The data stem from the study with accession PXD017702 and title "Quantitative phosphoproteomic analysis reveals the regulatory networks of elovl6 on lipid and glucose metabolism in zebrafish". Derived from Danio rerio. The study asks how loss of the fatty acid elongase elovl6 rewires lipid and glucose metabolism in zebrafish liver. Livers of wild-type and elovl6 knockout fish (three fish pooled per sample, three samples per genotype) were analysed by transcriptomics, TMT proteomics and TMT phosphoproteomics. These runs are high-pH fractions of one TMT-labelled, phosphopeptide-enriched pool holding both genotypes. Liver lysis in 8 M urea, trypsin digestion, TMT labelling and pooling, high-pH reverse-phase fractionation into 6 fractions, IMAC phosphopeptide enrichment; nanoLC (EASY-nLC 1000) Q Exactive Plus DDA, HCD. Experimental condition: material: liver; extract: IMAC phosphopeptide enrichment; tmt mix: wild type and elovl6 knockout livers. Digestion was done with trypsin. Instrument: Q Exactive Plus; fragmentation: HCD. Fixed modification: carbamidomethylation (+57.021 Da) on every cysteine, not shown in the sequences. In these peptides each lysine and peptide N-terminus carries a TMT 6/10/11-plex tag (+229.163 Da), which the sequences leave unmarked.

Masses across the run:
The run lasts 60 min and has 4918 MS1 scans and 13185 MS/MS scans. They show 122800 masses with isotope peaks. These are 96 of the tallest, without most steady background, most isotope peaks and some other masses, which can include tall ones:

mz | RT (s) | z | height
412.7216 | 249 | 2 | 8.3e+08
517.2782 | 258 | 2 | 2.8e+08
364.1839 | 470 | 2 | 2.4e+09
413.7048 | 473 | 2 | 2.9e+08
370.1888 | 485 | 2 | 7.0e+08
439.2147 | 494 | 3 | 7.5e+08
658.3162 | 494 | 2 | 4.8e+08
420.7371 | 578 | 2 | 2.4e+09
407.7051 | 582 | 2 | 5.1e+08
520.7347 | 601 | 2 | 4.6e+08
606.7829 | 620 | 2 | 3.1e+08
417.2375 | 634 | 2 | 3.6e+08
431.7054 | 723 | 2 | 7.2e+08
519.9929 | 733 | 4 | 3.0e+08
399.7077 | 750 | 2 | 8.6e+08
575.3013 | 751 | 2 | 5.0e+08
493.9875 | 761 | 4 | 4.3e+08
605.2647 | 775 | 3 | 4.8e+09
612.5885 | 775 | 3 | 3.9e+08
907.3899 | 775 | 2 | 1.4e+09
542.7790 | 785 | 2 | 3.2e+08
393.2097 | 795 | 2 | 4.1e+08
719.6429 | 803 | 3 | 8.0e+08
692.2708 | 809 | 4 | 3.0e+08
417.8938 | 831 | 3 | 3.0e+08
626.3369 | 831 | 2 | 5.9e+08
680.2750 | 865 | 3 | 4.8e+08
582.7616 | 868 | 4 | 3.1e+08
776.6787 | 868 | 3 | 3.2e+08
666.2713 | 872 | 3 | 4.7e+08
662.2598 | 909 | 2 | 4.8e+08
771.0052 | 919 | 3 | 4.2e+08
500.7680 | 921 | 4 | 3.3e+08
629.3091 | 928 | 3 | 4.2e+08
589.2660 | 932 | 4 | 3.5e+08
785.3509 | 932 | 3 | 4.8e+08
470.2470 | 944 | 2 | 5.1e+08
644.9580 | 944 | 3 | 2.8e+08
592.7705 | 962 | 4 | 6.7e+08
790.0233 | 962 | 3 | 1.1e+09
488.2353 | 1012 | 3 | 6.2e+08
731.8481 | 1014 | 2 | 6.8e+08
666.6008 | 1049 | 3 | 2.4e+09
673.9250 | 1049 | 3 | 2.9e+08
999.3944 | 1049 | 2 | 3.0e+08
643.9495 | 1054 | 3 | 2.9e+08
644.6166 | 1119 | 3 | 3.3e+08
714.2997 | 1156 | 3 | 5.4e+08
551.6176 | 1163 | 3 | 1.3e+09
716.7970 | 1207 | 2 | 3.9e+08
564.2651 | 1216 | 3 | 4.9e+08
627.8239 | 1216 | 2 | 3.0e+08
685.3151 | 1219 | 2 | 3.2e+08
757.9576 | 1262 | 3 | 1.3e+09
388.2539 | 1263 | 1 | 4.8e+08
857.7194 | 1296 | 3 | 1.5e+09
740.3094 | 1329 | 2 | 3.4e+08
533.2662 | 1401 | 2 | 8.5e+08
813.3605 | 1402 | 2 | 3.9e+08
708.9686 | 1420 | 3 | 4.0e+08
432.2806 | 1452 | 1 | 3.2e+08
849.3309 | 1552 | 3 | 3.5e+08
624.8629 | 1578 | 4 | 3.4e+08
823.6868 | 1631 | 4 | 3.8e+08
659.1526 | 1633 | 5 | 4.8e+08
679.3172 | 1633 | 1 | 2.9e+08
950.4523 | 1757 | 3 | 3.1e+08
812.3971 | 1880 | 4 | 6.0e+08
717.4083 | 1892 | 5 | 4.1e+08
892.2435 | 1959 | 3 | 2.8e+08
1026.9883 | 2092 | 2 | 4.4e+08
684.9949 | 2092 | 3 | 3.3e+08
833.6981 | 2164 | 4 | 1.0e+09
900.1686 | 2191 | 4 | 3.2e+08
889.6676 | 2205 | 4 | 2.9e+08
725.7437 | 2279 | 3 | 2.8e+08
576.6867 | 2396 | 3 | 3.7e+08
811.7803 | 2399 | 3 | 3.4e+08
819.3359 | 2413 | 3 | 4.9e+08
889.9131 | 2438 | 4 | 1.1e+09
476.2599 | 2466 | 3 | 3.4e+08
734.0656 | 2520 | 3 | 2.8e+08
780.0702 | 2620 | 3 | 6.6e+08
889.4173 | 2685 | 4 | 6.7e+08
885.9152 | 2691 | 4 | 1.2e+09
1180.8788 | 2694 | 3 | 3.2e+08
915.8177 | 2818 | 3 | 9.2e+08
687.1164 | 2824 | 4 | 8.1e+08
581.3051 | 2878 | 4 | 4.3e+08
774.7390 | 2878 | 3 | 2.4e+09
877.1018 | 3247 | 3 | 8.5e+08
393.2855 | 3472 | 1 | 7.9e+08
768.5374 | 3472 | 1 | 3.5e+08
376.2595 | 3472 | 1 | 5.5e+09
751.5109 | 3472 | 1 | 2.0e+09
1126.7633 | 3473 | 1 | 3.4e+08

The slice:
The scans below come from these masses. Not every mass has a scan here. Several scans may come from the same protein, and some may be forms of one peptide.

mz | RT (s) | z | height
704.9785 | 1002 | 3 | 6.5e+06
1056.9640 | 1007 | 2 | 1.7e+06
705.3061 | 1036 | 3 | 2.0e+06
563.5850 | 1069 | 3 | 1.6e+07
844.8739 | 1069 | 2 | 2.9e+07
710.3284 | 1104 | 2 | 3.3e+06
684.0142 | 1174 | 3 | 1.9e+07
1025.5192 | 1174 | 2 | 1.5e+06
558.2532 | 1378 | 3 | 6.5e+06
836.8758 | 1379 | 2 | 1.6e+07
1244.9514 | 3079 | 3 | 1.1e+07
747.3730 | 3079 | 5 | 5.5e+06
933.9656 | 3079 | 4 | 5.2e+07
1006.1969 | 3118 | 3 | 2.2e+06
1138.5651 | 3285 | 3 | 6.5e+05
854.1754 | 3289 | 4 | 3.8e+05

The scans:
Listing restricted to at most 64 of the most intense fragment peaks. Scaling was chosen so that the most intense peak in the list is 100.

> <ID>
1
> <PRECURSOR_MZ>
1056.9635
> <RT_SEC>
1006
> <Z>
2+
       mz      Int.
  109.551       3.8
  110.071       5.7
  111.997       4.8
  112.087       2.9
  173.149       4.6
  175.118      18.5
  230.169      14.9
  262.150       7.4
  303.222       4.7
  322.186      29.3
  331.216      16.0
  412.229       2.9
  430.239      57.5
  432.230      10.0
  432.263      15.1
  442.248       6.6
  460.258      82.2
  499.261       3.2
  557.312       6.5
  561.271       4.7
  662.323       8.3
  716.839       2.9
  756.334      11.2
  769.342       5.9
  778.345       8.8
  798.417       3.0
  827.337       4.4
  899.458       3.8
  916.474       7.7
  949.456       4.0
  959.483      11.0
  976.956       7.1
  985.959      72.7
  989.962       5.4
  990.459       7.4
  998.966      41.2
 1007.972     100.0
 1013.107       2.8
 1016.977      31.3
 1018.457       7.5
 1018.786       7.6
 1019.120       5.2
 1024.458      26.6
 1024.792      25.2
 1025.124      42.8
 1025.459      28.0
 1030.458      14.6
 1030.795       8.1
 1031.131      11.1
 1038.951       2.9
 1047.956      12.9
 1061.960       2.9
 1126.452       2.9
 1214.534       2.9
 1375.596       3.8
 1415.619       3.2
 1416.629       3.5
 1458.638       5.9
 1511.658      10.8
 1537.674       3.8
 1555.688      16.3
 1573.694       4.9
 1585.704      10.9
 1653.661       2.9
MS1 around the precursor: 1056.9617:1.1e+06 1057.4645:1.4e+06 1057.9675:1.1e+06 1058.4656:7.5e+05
Possible peptides:
1. TEPPGSTAGCNNTS[Phospho]PASR (98%)
Source protein: Insulin receptor substrate 1-B isoform X1 (si:ch73-335l21.1, A0A8M9QHL3)
Peak annotations: y(1) at 175.118, y(2) at 262.150, y(4) at 430.239, y(16) at 1653.661, y(16)++ at 827.337, b(1) at 331.216, b(2) at 460.258, b(3) at 557.312, b(6) at 798.417, b(7) at 899.458, y(4)-H2O at 412.229, y(5)-H3PO4 at 499.261, y(15)-H3PO4 at 1458.638, y(16)-H3PO4 at 1555.688, y(16)-H3PO4++ at 778.345, b(2)-H2O at 442.248, b(14)-H3PO4 at 1585.704, a(1) at 303.222, a(2) at 432.263, prec-H3PO4++ at 1007.972, prec-H2O++ at 1047.956, immonium R-NH3 at 112.087, intact tag at 230.169

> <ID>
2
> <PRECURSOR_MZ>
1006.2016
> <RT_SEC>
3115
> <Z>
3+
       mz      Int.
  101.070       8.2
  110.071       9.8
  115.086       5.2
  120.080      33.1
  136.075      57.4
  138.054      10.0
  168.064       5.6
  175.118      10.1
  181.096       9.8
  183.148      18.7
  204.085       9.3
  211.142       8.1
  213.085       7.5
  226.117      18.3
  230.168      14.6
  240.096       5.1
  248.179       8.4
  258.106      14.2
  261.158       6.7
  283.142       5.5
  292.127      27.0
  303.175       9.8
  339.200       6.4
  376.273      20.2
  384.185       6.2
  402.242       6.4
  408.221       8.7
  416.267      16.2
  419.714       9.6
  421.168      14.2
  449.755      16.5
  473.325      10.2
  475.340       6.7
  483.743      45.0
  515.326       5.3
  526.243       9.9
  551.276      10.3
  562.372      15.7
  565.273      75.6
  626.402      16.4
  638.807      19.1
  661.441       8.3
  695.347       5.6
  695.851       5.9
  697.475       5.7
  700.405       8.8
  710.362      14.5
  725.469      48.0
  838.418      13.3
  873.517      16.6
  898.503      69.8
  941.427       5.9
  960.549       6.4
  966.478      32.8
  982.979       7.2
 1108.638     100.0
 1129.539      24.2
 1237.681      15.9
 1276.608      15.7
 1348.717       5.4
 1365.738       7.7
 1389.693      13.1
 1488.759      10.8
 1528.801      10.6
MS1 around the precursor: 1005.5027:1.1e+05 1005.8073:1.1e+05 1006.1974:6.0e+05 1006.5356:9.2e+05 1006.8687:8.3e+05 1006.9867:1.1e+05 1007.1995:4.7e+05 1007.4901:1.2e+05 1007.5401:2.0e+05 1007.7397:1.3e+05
Possible peptides: unidentified

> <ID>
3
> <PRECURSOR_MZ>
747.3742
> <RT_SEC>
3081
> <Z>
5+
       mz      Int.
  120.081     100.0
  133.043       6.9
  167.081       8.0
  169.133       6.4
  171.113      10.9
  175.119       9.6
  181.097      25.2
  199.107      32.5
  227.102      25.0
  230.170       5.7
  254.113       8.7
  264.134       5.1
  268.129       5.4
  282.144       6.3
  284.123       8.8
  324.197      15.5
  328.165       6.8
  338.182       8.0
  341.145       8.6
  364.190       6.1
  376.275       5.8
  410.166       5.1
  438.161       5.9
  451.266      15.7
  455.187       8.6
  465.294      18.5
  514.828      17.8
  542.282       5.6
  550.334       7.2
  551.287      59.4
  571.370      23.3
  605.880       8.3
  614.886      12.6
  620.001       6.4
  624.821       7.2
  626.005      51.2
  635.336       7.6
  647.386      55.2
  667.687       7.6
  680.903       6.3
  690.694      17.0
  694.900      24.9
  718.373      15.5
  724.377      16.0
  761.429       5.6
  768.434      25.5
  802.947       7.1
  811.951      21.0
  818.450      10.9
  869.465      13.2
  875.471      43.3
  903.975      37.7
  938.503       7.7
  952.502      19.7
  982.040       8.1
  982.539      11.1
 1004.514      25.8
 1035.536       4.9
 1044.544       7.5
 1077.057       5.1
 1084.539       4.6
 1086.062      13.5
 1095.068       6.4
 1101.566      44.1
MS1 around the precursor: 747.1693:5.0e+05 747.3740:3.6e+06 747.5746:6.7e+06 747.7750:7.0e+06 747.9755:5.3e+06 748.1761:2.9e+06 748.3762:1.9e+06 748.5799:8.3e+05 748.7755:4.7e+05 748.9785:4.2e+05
Possible peptides:
1. NIKDVLSCFSDS[Phospho]PPSTPTFPEGGNPVLYR (95%)
Source protein: acetyl-CoA carboxylase (acaca, A0A8M9PK80)
Peak annotations: y(1) at 175.119, y(2) at 338.182, y(3) at 451.266, y(4) at 550.334, y(5) at 647.386, y(5)++ at 324.197, y(6) at 761.429, y(7) at 818.450, y(8) at 875.471, y(9) at 1004.514, y(10) at 1101.566, y(10)++ at 551.287, y(11)++ at 624.821, b(4)++ at 465.294, b(5)++ at 514.828, b(6)++ at 571.370, b(7)++ at 614.886, b(8)++ at 694.900, b(9)++ at 768.434, b(10)++ at 811.951, b(11)++ at 869.465, y(10)-NH3 at 1084.539, y(10)-H2O++ at 542.282, b(7)-H2O++ at 605.880, b(10)-H2O++ at 802.947, b(12)-H3PO4++ at 903.975, b(13)-H3PO4++ at 952.502, b(15)-H3PO4++ at 1044.544, b(16)-H3PO4++ at 1095.068, TP-CO internal at 171.113, TP-H2O internal at 181.097, TP internal at 199.107, PE internal at 227.102, PPS-H2O internal at 264.134, PPS internal at 282.144, PEG internal at 284.123, PEGG internal at 341.145, PEGGN internal at 455.187, immonium F at 120.081, immonium C(cam) at 133.043, intact tag at 230.170

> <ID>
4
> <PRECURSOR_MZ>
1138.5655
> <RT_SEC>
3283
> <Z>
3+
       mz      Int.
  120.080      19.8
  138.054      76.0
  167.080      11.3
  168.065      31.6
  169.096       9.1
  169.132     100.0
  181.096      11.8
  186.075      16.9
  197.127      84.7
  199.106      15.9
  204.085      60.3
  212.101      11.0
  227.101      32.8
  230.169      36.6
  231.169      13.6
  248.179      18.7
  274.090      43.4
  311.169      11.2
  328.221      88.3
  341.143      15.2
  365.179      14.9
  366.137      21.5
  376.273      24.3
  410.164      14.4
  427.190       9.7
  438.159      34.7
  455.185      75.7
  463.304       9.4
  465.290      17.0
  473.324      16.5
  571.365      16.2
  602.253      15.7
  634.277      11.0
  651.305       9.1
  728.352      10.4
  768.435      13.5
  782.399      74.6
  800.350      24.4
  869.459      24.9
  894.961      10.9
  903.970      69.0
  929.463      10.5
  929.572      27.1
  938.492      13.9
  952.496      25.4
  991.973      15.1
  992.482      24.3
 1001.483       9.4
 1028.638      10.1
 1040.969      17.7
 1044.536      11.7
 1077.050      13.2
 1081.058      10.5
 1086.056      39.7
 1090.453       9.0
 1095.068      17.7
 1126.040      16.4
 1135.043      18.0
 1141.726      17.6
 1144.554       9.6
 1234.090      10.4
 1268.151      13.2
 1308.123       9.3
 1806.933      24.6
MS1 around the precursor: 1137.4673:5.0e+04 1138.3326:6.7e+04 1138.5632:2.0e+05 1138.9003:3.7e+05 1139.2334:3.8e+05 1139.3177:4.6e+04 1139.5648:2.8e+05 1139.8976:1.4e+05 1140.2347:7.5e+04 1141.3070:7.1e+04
Compared with scan 3, this peptide measures about 319.16 Da lighter. Recurring here: scan 3's b(4)++, b(6)++, b(9)++ and b(11)++. Moved by the same mass: that scan's y(4) to 231.169 (y(2) here), y(5) to 328.221 (y(3) here), y(10) to 782.399 (y(8) here).
Possible peptides:
1. NIKDVLSCFSDS[Phospho]PPSTPTFPEGGNPVL (95%)
Source protein: acetyl-CoA carboxylase (acaca, A0A8M9PK80)
Peak annotations: y(2) at 231.169, y(3) at 328.221, y(8) at 782.399, y(9) at 929.463, b(4) at 929.572, b(4)++ at 465.290, b(5) at 1028.638, b(6) at 1141.726, b(6)++ at 571.365, b(9)++ at 768.435, b(11)++ at 869.459, b(13)++ at 1001.483, b(12)-H3PO4 at 1806.933, b(12)-H3PO4++ at 903.970, b(13)-H3PO4++ at 952.496, b(13)-H2O++ at 992.482, b(15)-H3PO4++ at 1044.536, b(16)-H3PO4++ at 1095.068, b(16)-H2O++ at 1135.043, b(18)-H2O++ at 1234.090, b(19)-NH3++ at 1308.123, NPV internal at 311.169, PEGG internal at 341.143, PEGGN internal at 455.185, immonium F at 120.080, intact tag at 230.169

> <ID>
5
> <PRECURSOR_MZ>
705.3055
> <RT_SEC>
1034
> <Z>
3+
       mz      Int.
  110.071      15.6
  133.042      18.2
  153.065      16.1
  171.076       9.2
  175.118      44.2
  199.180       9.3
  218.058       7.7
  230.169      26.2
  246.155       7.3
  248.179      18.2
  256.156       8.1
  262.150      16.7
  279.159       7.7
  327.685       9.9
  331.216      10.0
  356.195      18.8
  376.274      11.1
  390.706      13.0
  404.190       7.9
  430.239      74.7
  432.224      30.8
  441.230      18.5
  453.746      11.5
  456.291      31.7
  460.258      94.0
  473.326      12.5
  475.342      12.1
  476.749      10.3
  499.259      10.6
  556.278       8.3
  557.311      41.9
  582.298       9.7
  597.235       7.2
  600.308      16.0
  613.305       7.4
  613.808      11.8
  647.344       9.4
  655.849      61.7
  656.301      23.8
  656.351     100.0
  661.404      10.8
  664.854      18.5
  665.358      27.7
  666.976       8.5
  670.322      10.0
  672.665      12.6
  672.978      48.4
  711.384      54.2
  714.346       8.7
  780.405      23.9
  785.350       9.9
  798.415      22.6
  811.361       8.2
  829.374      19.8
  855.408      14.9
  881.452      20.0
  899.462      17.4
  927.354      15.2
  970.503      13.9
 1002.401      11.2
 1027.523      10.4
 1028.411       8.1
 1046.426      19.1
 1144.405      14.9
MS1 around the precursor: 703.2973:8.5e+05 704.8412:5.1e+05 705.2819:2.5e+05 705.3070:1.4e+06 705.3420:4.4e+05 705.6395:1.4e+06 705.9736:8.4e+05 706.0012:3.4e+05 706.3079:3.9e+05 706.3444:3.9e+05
Relative to scan 1, this peptide measures about 0.98 Da heavier. Shared peaks include scan 1's b(1), b(2), b(3), b(6), b(7), y(1), y(2) and y(4).
Possible peptides:
1. TEPPGSTAGCN[Deamidated]NTS[Phospho]PASR (75%)
2. TEPPGSTAGCNN[Deamidated]TS[Phospho]PASR (15%)
Source protein: Insulin receptor substrate 1-B isoform X1 (si:ch73-335l21.1, A0A8M9QHL3)
Peak annotations for the leading candidate: y(1) at 175.118, y(2) at 262.150, y(4) at 430.239, y(5) at 597.235, y(8) at 927.354, y(10) at 1144.405, b(1) at 331.216, b(2) at 460.258, b(3) at 557.311, b(5) at 711.384, b(6) at 798.415, b(7) at 899.462, b(8) at 970.503, b(9) at 1027.523, y(5)-H3PO4 at 499.259, y(6)-H3PO4 at 600.308, y(7)-H3PO4 at 714.346, y(8)-H3PO4 at 829.374, y(10)-H3PO4 at 1046.426, b(6)-H2O at 780.405, b(7)-H2O at 881.452, GC internal at 218.058, immonium C(cam) at 133.042, intact tag at 230.169

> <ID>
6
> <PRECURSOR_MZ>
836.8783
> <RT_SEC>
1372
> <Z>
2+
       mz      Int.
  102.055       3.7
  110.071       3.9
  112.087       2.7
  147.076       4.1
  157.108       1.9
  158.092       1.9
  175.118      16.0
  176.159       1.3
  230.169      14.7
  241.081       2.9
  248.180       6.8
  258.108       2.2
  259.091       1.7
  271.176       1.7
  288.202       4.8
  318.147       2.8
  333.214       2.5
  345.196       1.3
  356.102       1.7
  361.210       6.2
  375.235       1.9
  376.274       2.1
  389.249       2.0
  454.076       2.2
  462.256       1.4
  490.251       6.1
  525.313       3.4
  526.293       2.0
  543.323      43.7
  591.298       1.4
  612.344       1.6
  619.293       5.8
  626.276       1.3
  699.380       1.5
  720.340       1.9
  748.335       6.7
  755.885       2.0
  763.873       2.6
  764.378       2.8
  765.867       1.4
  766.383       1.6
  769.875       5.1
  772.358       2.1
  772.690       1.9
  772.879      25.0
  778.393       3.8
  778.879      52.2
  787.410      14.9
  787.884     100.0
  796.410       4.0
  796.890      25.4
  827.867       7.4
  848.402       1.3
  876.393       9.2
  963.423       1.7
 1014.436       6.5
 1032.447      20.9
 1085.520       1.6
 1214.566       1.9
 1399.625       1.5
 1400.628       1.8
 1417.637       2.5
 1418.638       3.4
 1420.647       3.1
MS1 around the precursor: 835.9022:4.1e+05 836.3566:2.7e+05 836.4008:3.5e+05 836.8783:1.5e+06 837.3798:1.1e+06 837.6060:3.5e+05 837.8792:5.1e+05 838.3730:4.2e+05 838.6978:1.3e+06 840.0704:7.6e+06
Possible peptides:
1. MEEEQSS[Phospho]PGTLR (99%)
Source protein: Si:ch211-191a24.3 (tns3.2, A0AB13A8N8)
Peak annotations: y(1) at 175.118, y(2) at 288.202, y(3) at 389.249, y(5) at 543.323, b(1) at 361.210, b(2) at 490.251, b(3) at 619.293, b(4) at 748.335, b(5) at 876.393, b(6) at 963.423, y(1)-H2O at 157.108, y(1)-NH3 at 158.092, y(2)-NH3 at 271.176, y(5)-H2O at 525.313, y(5)-NH3 at 526.293, y(6)-H3PO4 at 612.344, y(7)-H3PO4 at 699.380, y(10)-H3PO4 at 1085.520, y(11)-H3PO4 at 1214.566, b(7)-H3PO4 at 1032.447, a(1) at 333.214, a(2) at 462.256, a(3) at 591.298, a(4) at 720.340, a(5) at 848.402, prec-H3PO4++ at 787.884, prec-H2O++ at 827.867, EE-H2O internal at 241.081, EQ internal at 258.108, EE internal at 259.091, immonium E at 102.055, immonium R-NH3 at 112.087, intact tag at 230.169

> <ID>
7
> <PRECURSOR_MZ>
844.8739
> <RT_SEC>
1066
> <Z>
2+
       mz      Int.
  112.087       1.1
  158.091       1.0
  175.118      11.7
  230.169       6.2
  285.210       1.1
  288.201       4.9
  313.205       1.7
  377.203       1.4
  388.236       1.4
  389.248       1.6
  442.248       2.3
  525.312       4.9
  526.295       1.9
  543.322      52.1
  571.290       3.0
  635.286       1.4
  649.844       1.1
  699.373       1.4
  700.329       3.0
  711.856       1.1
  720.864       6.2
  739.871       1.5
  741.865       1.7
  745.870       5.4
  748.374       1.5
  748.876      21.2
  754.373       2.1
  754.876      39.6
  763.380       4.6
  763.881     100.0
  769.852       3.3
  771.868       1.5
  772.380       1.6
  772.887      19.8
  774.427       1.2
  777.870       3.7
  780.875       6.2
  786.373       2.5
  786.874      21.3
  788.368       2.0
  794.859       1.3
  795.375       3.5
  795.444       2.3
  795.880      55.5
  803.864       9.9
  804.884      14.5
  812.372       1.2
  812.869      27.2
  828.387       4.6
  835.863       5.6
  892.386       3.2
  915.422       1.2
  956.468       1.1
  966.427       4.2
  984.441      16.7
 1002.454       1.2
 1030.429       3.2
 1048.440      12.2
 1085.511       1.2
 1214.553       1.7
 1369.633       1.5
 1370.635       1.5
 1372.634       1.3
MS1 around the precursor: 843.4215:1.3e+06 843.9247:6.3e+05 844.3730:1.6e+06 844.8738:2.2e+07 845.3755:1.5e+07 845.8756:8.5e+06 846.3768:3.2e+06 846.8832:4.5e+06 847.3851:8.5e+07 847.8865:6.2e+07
Relative to scan 6, the neutral mass is about 15.99 Da heavier. Recurring here: scan 6's y(1), y(2), y(3) and y(5). Moved by the same mass: that scan's b(1) to 377.203, b(3) to 635.286, b(5) to 892.386.
Possible peptides:
1. M[Oxidation]EEEQSS[Phospho]PGTLR (90%)
2. M[Oxidation]EEEQS[Phospho]SPGTLR (5%)
Source protein: Si:ch211-191a24.3 (tns3.2, A0AB13A8N8)
Peak annotations for the leading candidate: y(1) at 175.118, y(2) at 288.201, y(3) at 389.248, y(5) at 543.322, b(1) at 377.203, b(3) at 635.286, b(5) at 892.386, y(1)-NH3 at 158.091, y(5)-H2O at 525.312, y(5)-NH3 at 526.295, y(7)-H3PO4 at 699.373, y(9)-H3PO4 at 956.468, y(10)-H3PO4 at 1085.511, y(11)-H3PO4 at 1214.553, b(2)-CH4SO at 442.248, b(3)-CH4SO at 571.290, b(4)-CH4SO at 700.329, b(5)-CH4SO at 828.387, b(6)-CH4SO at 915.422, b(7)-H3PO4 at 1048.440, prec-H3PO4++ at 795.880, prec-CH4SO++ at 812.869, prec-H2O++ at 835.863, immonium R-NH3 at 112.087, intact tag at 230.169

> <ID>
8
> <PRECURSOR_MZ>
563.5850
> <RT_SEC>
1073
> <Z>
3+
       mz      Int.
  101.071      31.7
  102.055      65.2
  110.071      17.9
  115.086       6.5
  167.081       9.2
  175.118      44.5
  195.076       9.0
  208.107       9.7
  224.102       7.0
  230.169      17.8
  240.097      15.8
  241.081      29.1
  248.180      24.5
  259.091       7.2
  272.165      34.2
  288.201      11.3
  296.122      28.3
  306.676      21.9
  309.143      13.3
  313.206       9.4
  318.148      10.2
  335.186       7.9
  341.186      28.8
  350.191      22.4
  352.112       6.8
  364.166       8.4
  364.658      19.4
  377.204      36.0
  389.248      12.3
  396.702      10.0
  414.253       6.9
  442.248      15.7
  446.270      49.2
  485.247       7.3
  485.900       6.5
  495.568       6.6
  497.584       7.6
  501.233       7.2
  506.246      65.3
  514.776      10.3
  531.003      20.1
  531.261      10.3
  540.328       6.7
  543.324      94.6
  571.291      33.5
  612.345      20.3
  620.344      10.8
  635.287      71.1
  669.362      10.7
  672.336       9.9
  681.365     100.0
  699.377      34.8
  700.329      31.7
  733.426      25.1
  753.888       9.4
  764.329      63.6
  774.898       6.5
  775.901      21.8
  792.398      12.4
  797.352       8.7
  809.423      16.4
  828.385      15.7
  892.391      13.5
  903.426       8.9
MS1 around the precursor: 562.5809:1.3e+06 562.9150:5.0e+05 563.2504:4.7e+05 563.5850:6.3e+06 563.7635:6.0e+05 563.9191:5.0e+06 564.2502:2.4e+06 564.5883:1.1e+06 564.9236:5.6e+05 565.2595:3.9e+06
The same neutral mass as scan 7, in a different charge state and at about the same time. The peaks in common include that scan's b(1), b(3), b(5), y(1), y(2), y(3) and y(5).
Possible peptides:
1. M[Oxidation]EEEQSS[Phospho]PGTLR (98%)
Source protein: Si:ch211-191a24.3 (tns3.2, A0AB13A8N8)
Peak annotations: y(1) at 175.118, y(2) at 288.201, y(3) at 389.248, y(4) at 446.270, y(5) at 543.324, y(5)++ at 272.165, y(7) at 797.352, b(1) at 377.204, b(2) at 506.246, b(3) at 635.287, b(4) at 764.329, b(5) at 892.391, y(6)-H3PO4 at 612.345, y(6)-H3PO4++ at 306.676, y(7)-H3PO4 at 699.377, y(7)-H3PO4++ at 350.191, b(2)-CH4SO at 442.248, b(3)-CH4SO at 571.291, b(4)-CH4SO at 700.329, b(5)-CH4SO at 828.385, EE-H2O internal at 241.081, EE internal at 259.091, immonium Q at 101.071, immonium E at 102.055, intact tag at 230.169

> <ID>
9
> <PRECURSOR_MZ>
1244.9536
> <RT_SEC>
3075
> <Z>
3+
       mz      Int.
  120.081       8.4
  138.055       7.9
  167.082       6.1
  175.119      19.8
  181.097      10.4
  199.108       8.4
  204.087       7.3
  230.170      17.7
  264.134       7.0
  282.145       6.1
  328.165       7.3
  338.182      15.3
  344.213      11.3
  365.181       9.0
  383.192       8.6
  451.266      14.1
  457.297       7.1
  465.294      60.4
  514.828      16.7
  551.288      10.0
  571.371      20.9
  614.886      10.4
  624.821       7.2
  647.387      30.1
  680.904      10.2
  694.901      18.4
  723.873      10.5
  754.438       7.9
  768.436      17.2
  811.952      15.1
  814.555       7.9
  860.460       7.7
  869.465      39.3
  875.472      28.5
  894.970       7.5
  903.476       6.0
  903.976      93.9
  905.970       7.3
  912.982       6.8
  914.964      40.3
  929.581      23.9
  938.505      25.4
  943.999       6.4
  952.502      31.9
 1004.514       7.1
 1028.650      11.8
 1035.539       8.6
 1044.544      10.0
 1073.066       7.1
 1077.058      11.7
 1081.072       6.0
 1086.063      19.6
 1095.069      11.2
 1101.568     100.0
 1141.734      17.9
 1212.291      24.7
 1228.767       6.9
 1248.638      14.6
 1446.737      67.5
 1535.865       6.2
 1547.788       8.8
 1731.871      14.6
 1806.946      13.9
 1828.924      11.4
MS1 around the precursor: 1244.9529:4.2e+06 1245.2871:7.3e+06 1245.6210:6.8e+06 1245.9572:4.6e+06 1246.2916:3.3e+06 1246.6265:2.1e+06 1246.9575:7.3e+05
The same neutral mass as scan 3, in a different charge state and at about the same time. Shared peaks include scan 3's y(2), y(3), y(5), y(8), y(9), y(10), y(10)++ and y(11)++.
Possible peptides:
1. NIKDVLSCFSDS[Phospho]PPSTPTFPEGGNPVLYR (98%)
Source protein: acetyl-CoA carboxylase (acaca, A0A8M9PK80)
Peak annotations: y(1) at 175.119, y(2) at 338.182, y(3) at 451.266, y(5) at 647.387, y(8) at 875.472, y(9) at 1004.514, y(10) at 1101.568, y(10)++ at 551.288, y(11) at 1248.638, y(11)++ at 624.821, y(13) at 1446.737, y(13)++ at 723.873, y(14) at 1547.788, y(16) at 1731.871, y(17) at 1828.924, y(17)++ at 914.964, b(1) at 344.213, b(2) at 457.297, b(3) at 814.555, b(4) at 929.581, b(4)++ at 465.294, b(5) at 1028.650, b(5)++ at 514.828, b(6) at 1141.734, b(6)++ at 571.371, b(7) at 1228.767, b(7)++ at 614.886, b(8)++ at 694.901, b(9) at 1535.865, b(9)++ at 768.436, b(10)++ at 811.952, b(11)++ at 869.465, b(11)-H2O++ at 860.460, b(12)-H3PO4 at 1806.946, b(12)-H3PO4++ at 903.976, b(13)-H3PO4++ at 952.502, b(15)-H3PO4++ at 1044.544, b(16)-H3PO4++ at 1095.069, prec-H3PO4+++ at 1212.291, TP-H2O internal at 181.097, TP internal at 199.108, PPS-H2O internal at 264.134, PPS internal at 282.145, PPST internal at 383.192, immonium F at 120.081, intact tag at 230.170

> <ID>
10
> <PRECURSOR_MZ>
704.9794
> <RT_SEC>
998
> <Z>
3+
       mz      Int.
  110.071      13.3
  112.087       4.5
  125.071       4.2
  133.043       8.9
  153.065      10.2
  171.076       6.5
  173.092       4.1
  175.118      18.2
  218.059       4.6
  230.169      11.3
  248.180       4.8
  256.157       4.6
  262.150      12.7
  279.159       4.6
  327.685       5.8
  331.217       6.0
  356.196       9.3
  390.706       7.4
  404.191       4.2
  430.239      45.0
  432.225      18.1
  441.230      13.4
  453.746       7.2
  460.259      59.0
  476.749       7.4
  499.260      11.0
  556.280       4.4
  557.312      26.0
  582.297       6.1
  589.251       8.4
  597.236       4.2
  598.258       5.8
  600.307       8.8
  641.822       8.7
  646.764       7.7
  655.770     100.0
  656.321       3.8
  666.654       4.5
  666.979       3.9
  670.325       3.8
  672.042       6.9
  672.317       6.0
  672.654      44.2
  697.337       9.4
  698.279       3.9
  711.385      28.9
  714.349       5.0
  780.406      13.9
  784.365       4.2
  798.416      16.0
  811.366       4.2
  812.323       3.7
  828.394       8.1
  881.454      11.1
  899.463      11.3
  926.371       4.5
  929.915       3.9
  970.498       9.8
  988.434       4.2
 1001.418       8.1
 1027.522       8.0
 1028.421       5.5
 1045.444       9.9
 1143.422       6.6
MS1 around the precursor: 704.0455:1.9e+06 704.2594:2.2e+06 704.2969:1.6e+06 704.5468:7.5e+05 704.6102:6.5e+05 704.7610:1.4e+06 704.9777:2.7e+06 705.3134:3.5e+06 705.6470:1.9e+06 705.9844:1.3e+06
Same neutral mass as scan 1, at another charge and at about the same time. Shared peaks include scan 1's b(1), b(2), b(3), b(6), b(7), y(1), y(2) and y(4).
Possible peptides:
1. TEPPGSTAGCNNTS[Phospho]PASR (99%)
Source protein: Insulin receptor substrate 1-B isoform X1 (si:ch73-335l21.1, A0A8M9QHL3)
Peak annotations: y(1) at 175.118, y(2) at 262.150, y(4) at 430.239, y(5) at 597.236, y(6) at 698.279, y(7) at 812.323, y(8) at 926.371, y(10) at 1143.422, b(1) at 331.217, b(2) at 460.259, b(3) at 557.312, b(5) at 711.385, b(6) at 798.416, b(7) at 899.463, b(8) at 970.498, b(9) at 1027.522, y(5)-H3PO4 at 499.260, y(6)-H3PO4 at 600.307, y(7)-H3PO4 at 714.349, y(8)-H3PO4 at 828.394, y(10)-H3PO4 at 1045.444, b(6)-H2O at 780.406, b(7)-H2O at 881.454, prec-H3PO4+++ at 672.317, TA internal at 173.092, GC internal at 218.059, immonium R-NH3 at 112.087, immonium C(cam) at 133.043, intact tag at 230.169

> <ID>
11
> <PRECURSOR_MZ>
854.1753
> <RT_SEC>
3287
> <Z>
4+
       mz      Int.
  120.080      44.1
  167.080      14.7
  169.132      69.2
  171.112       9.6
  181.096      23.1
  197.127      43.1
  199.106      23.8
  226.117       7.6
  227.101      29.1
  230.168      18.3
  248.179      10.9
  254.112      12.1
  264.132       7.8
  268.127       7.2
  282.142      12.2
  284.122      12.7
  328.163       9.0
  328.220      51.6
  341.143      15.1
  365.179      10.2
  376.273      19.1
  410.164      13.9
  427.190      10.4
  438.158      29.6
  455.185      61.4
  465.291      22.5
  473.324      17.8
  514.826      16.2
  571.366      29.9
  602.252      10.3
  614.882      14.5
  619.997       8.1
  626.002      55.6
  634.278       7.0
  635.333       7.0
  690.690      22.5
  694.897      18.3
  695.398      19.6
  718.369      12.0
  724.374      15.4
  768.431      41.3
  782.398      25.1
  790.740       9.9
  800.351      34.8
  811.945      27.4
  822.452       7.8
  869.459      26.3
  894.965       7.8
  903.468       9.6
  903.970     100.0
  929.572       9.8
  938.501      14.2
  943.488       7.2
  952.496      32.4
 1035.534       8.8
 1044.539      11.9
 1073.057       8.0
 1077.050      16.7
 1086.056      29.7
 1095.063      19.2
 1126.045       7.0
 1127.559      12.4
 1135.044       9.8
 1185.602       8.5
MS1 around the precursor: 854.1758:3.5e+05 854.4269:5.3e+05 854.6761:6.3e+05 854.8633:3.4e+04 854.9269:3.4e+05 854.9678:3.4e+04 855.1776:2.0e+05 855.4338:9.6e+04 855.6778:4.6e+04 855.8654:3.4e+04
The same neutral mass as scan 4, at another charge and at about the same time. Recurring here: that scan's b(4), b(4)++, b(6)++, b(9)++, b(11)++, y(3) and y(8).
Possible peptides:
1. NIKDVLSCFSDS[Phospho]PPSTPTFPEGGNPVL (98%)
Source protein: acetyl-CoA carboxylase (acaca, A0A8M9PK80)
Peak annotations: y(3) at 328.220, y(8) at 782.398, y(11) at 1127.559, b(4) at 929.572, b(4)++ at 465.291, b(5)++ at 514.826, b(6)++ at 571.366, b(7)++ at 614.882, b(8)++ at 694.897, b(9)++ at 768.431, b(10)++ at 811.945, b(11)++ at 869.459, b(12)-H3PO4++ at 903.970, b(13)-H3PO4++ at 952.496, b(15)-H3PO4++ at 1044.539, b(16)-H3PO4++ at 1095.063, b(16)-H2O++ at 1135.044, PPS-H2O internal at 264.132, PPS internal at 282.142, PEG internal at 284.122, PEGG internal at 341.143, PEGGN internal at 455.185, immonium F at 120.080, intact tag at 230.168, b(8)++ iso1 at 695.398

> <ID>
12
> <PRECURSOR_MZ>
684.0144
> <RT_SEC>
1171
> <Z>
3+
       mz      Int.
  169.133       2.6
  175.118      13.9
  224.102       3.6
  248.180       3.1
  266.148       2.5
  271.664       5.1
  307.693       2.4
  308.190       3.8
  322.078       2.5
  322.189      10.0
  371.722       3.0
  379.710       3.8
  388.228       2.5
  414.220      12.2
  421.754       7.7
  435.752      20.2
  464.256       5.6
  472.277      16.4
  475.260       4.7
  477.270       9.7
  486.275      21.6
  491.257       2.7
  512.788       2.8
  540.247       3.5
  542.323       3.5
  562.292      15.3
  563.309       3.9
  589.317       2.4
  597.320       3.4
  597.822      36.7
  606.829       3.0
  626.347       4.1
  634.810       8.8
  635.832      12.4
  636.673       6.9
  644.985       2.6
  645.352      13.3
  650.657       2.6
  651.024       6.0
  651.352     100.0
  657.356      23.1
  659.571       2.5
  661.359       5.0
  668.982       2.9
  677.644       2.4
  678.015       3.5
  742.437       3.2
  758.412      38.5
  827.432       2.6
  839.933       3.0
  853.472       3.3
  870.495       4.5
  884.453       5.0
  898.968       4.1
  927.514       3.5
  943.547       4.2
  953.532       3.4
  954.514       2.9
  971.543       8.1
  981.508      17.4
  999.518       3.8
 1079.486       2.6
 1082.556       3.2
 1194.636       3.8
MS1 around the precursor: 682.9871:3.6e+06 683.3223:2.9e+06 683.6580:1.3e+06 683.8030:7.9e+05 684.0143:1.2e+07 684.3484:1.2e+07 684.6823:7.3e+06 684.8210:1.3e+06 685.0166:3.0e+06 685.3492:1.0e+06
Possible peptides:
1. RQEVQTPGS[Phospho]PVSSGGVR (99%)
Source protein: Zygote arrest protein 1 (zar1, Q7T3T8)
Peak annotations: y(1) at 175.118, y(4) at 388.228, y(5) at 475.260, y(6) at 562.292, y(7) at 661.359, y(8) at 758.412, y(8)++ at 379.710, y(11) at 1079.486, y(11)++ at 540.247, b(3)++ at 322.189, b(4) at 742.437, b(4)++ at 371.722, b(5) at 870.495, b(5)++ at 435.752, b(6) at 971.543, b(6)++ at 486.275, b(8)++ at 563.309, y(9)-H3PO4 at 827.432, y(9)-H3PO4++ at 414.220, y(10)-H3PO4 at 884.453, y(11)-H3PO4 at 981.508, y(11)-H3PO4++ at 491.257, y(12)-H3PO4 at 1082.556, b(3)-NH3 at 626.347, b(5)-NH3 at 853.472, b(6)-H2O at 953.532, b(6)-NH3 at 954.514, b(6)-H2O++ at 477.270, b(9)-H3PO4 at 1194.636, b(9)-H3PO4++ at 597.822, b(15)-H3PO4++ at 839.933, a(6) at 943.547, prec-H3PO4+++ at 651.352, PGS[Phospho] internal at 322.078

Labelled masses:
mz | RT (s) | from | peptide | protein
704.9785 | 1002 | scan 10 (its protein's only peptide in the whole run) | TEPPGSTAGCNNTS[Phospho]PASR | si:ch73-335l21.1 (rests on one peptide)
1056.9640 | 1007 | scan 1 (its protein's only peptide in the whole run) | TEPPGSTAGCNNTS[Phospho]PASR | si:ch73-335l21.1 (rests on one peptide)
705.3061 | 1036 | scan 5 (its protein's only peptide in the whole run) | TEPPGSTAGCN[Deamidated]NTS[Phospho]PASR (uncertain) | si:ch73-335l21.1 (rests on one peptide)
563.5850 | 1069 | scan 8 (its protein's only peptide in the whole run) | M[Oxidation]EEEQSS[Phospho]PGTLR | tns3.2 (rests on one peptide)
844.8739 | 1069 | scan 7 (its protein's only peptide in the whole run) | M[Oxidation]EEEQSS[Phospho]PGTLR (site uncertain) | tns3.2 (rests on one peptide)
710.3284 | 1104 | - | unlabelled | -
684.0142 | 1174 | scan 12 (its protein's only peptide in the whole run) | RQEVQTPGS[Phospho]PVSSGGVR | zar1 (rests on one peptide)
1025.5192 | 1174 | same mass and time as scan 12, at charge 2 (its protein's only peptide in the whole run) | RQEVQTPGS[Phospho]PVSSGGVR | zar1 (rests on one peptide)
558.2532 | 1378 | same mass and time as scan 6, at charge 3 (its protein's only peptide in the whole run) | MEEEQSS[Phospho]PGTLR | tns3.2 (rests on one peptide)
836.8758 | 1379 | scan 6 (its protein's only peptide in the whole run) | MEEEQSS[Phospho]PGTLR | tns3.2 (rests on one peptide)
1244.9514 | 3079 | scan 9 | NIKDVLSCFSDS[Phospho]PPSTPTFPEGGNPVLYR | acaca
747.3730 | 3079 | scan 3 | NIKDVLSCFSDS[Phospho]PPSTPTFPEGGNPVLYR | acaca
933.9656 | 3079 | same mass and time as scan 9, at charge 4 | NIKDVLSCFSDS[Phospho]PPSTPTFPEGGNPVLYR | acaca
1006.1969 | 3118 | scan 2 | unlabelled | -
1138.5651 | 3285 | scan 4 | NIKDVLSCFSDS[Phospho]PPSTPTFPEGGNPVL | acaca
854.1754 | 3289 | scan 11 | NIKDVLSCFSDS[Phospho]PPSTPTFPEGGNPVL | acaca

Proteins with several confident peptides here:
- Scans 3, 4, 9 and 11: 2 peptides of acetyl-CoA carboxylase (acaca, A0A8M9PK80). These scans cover residues 1282-1310 of its 2425 residues.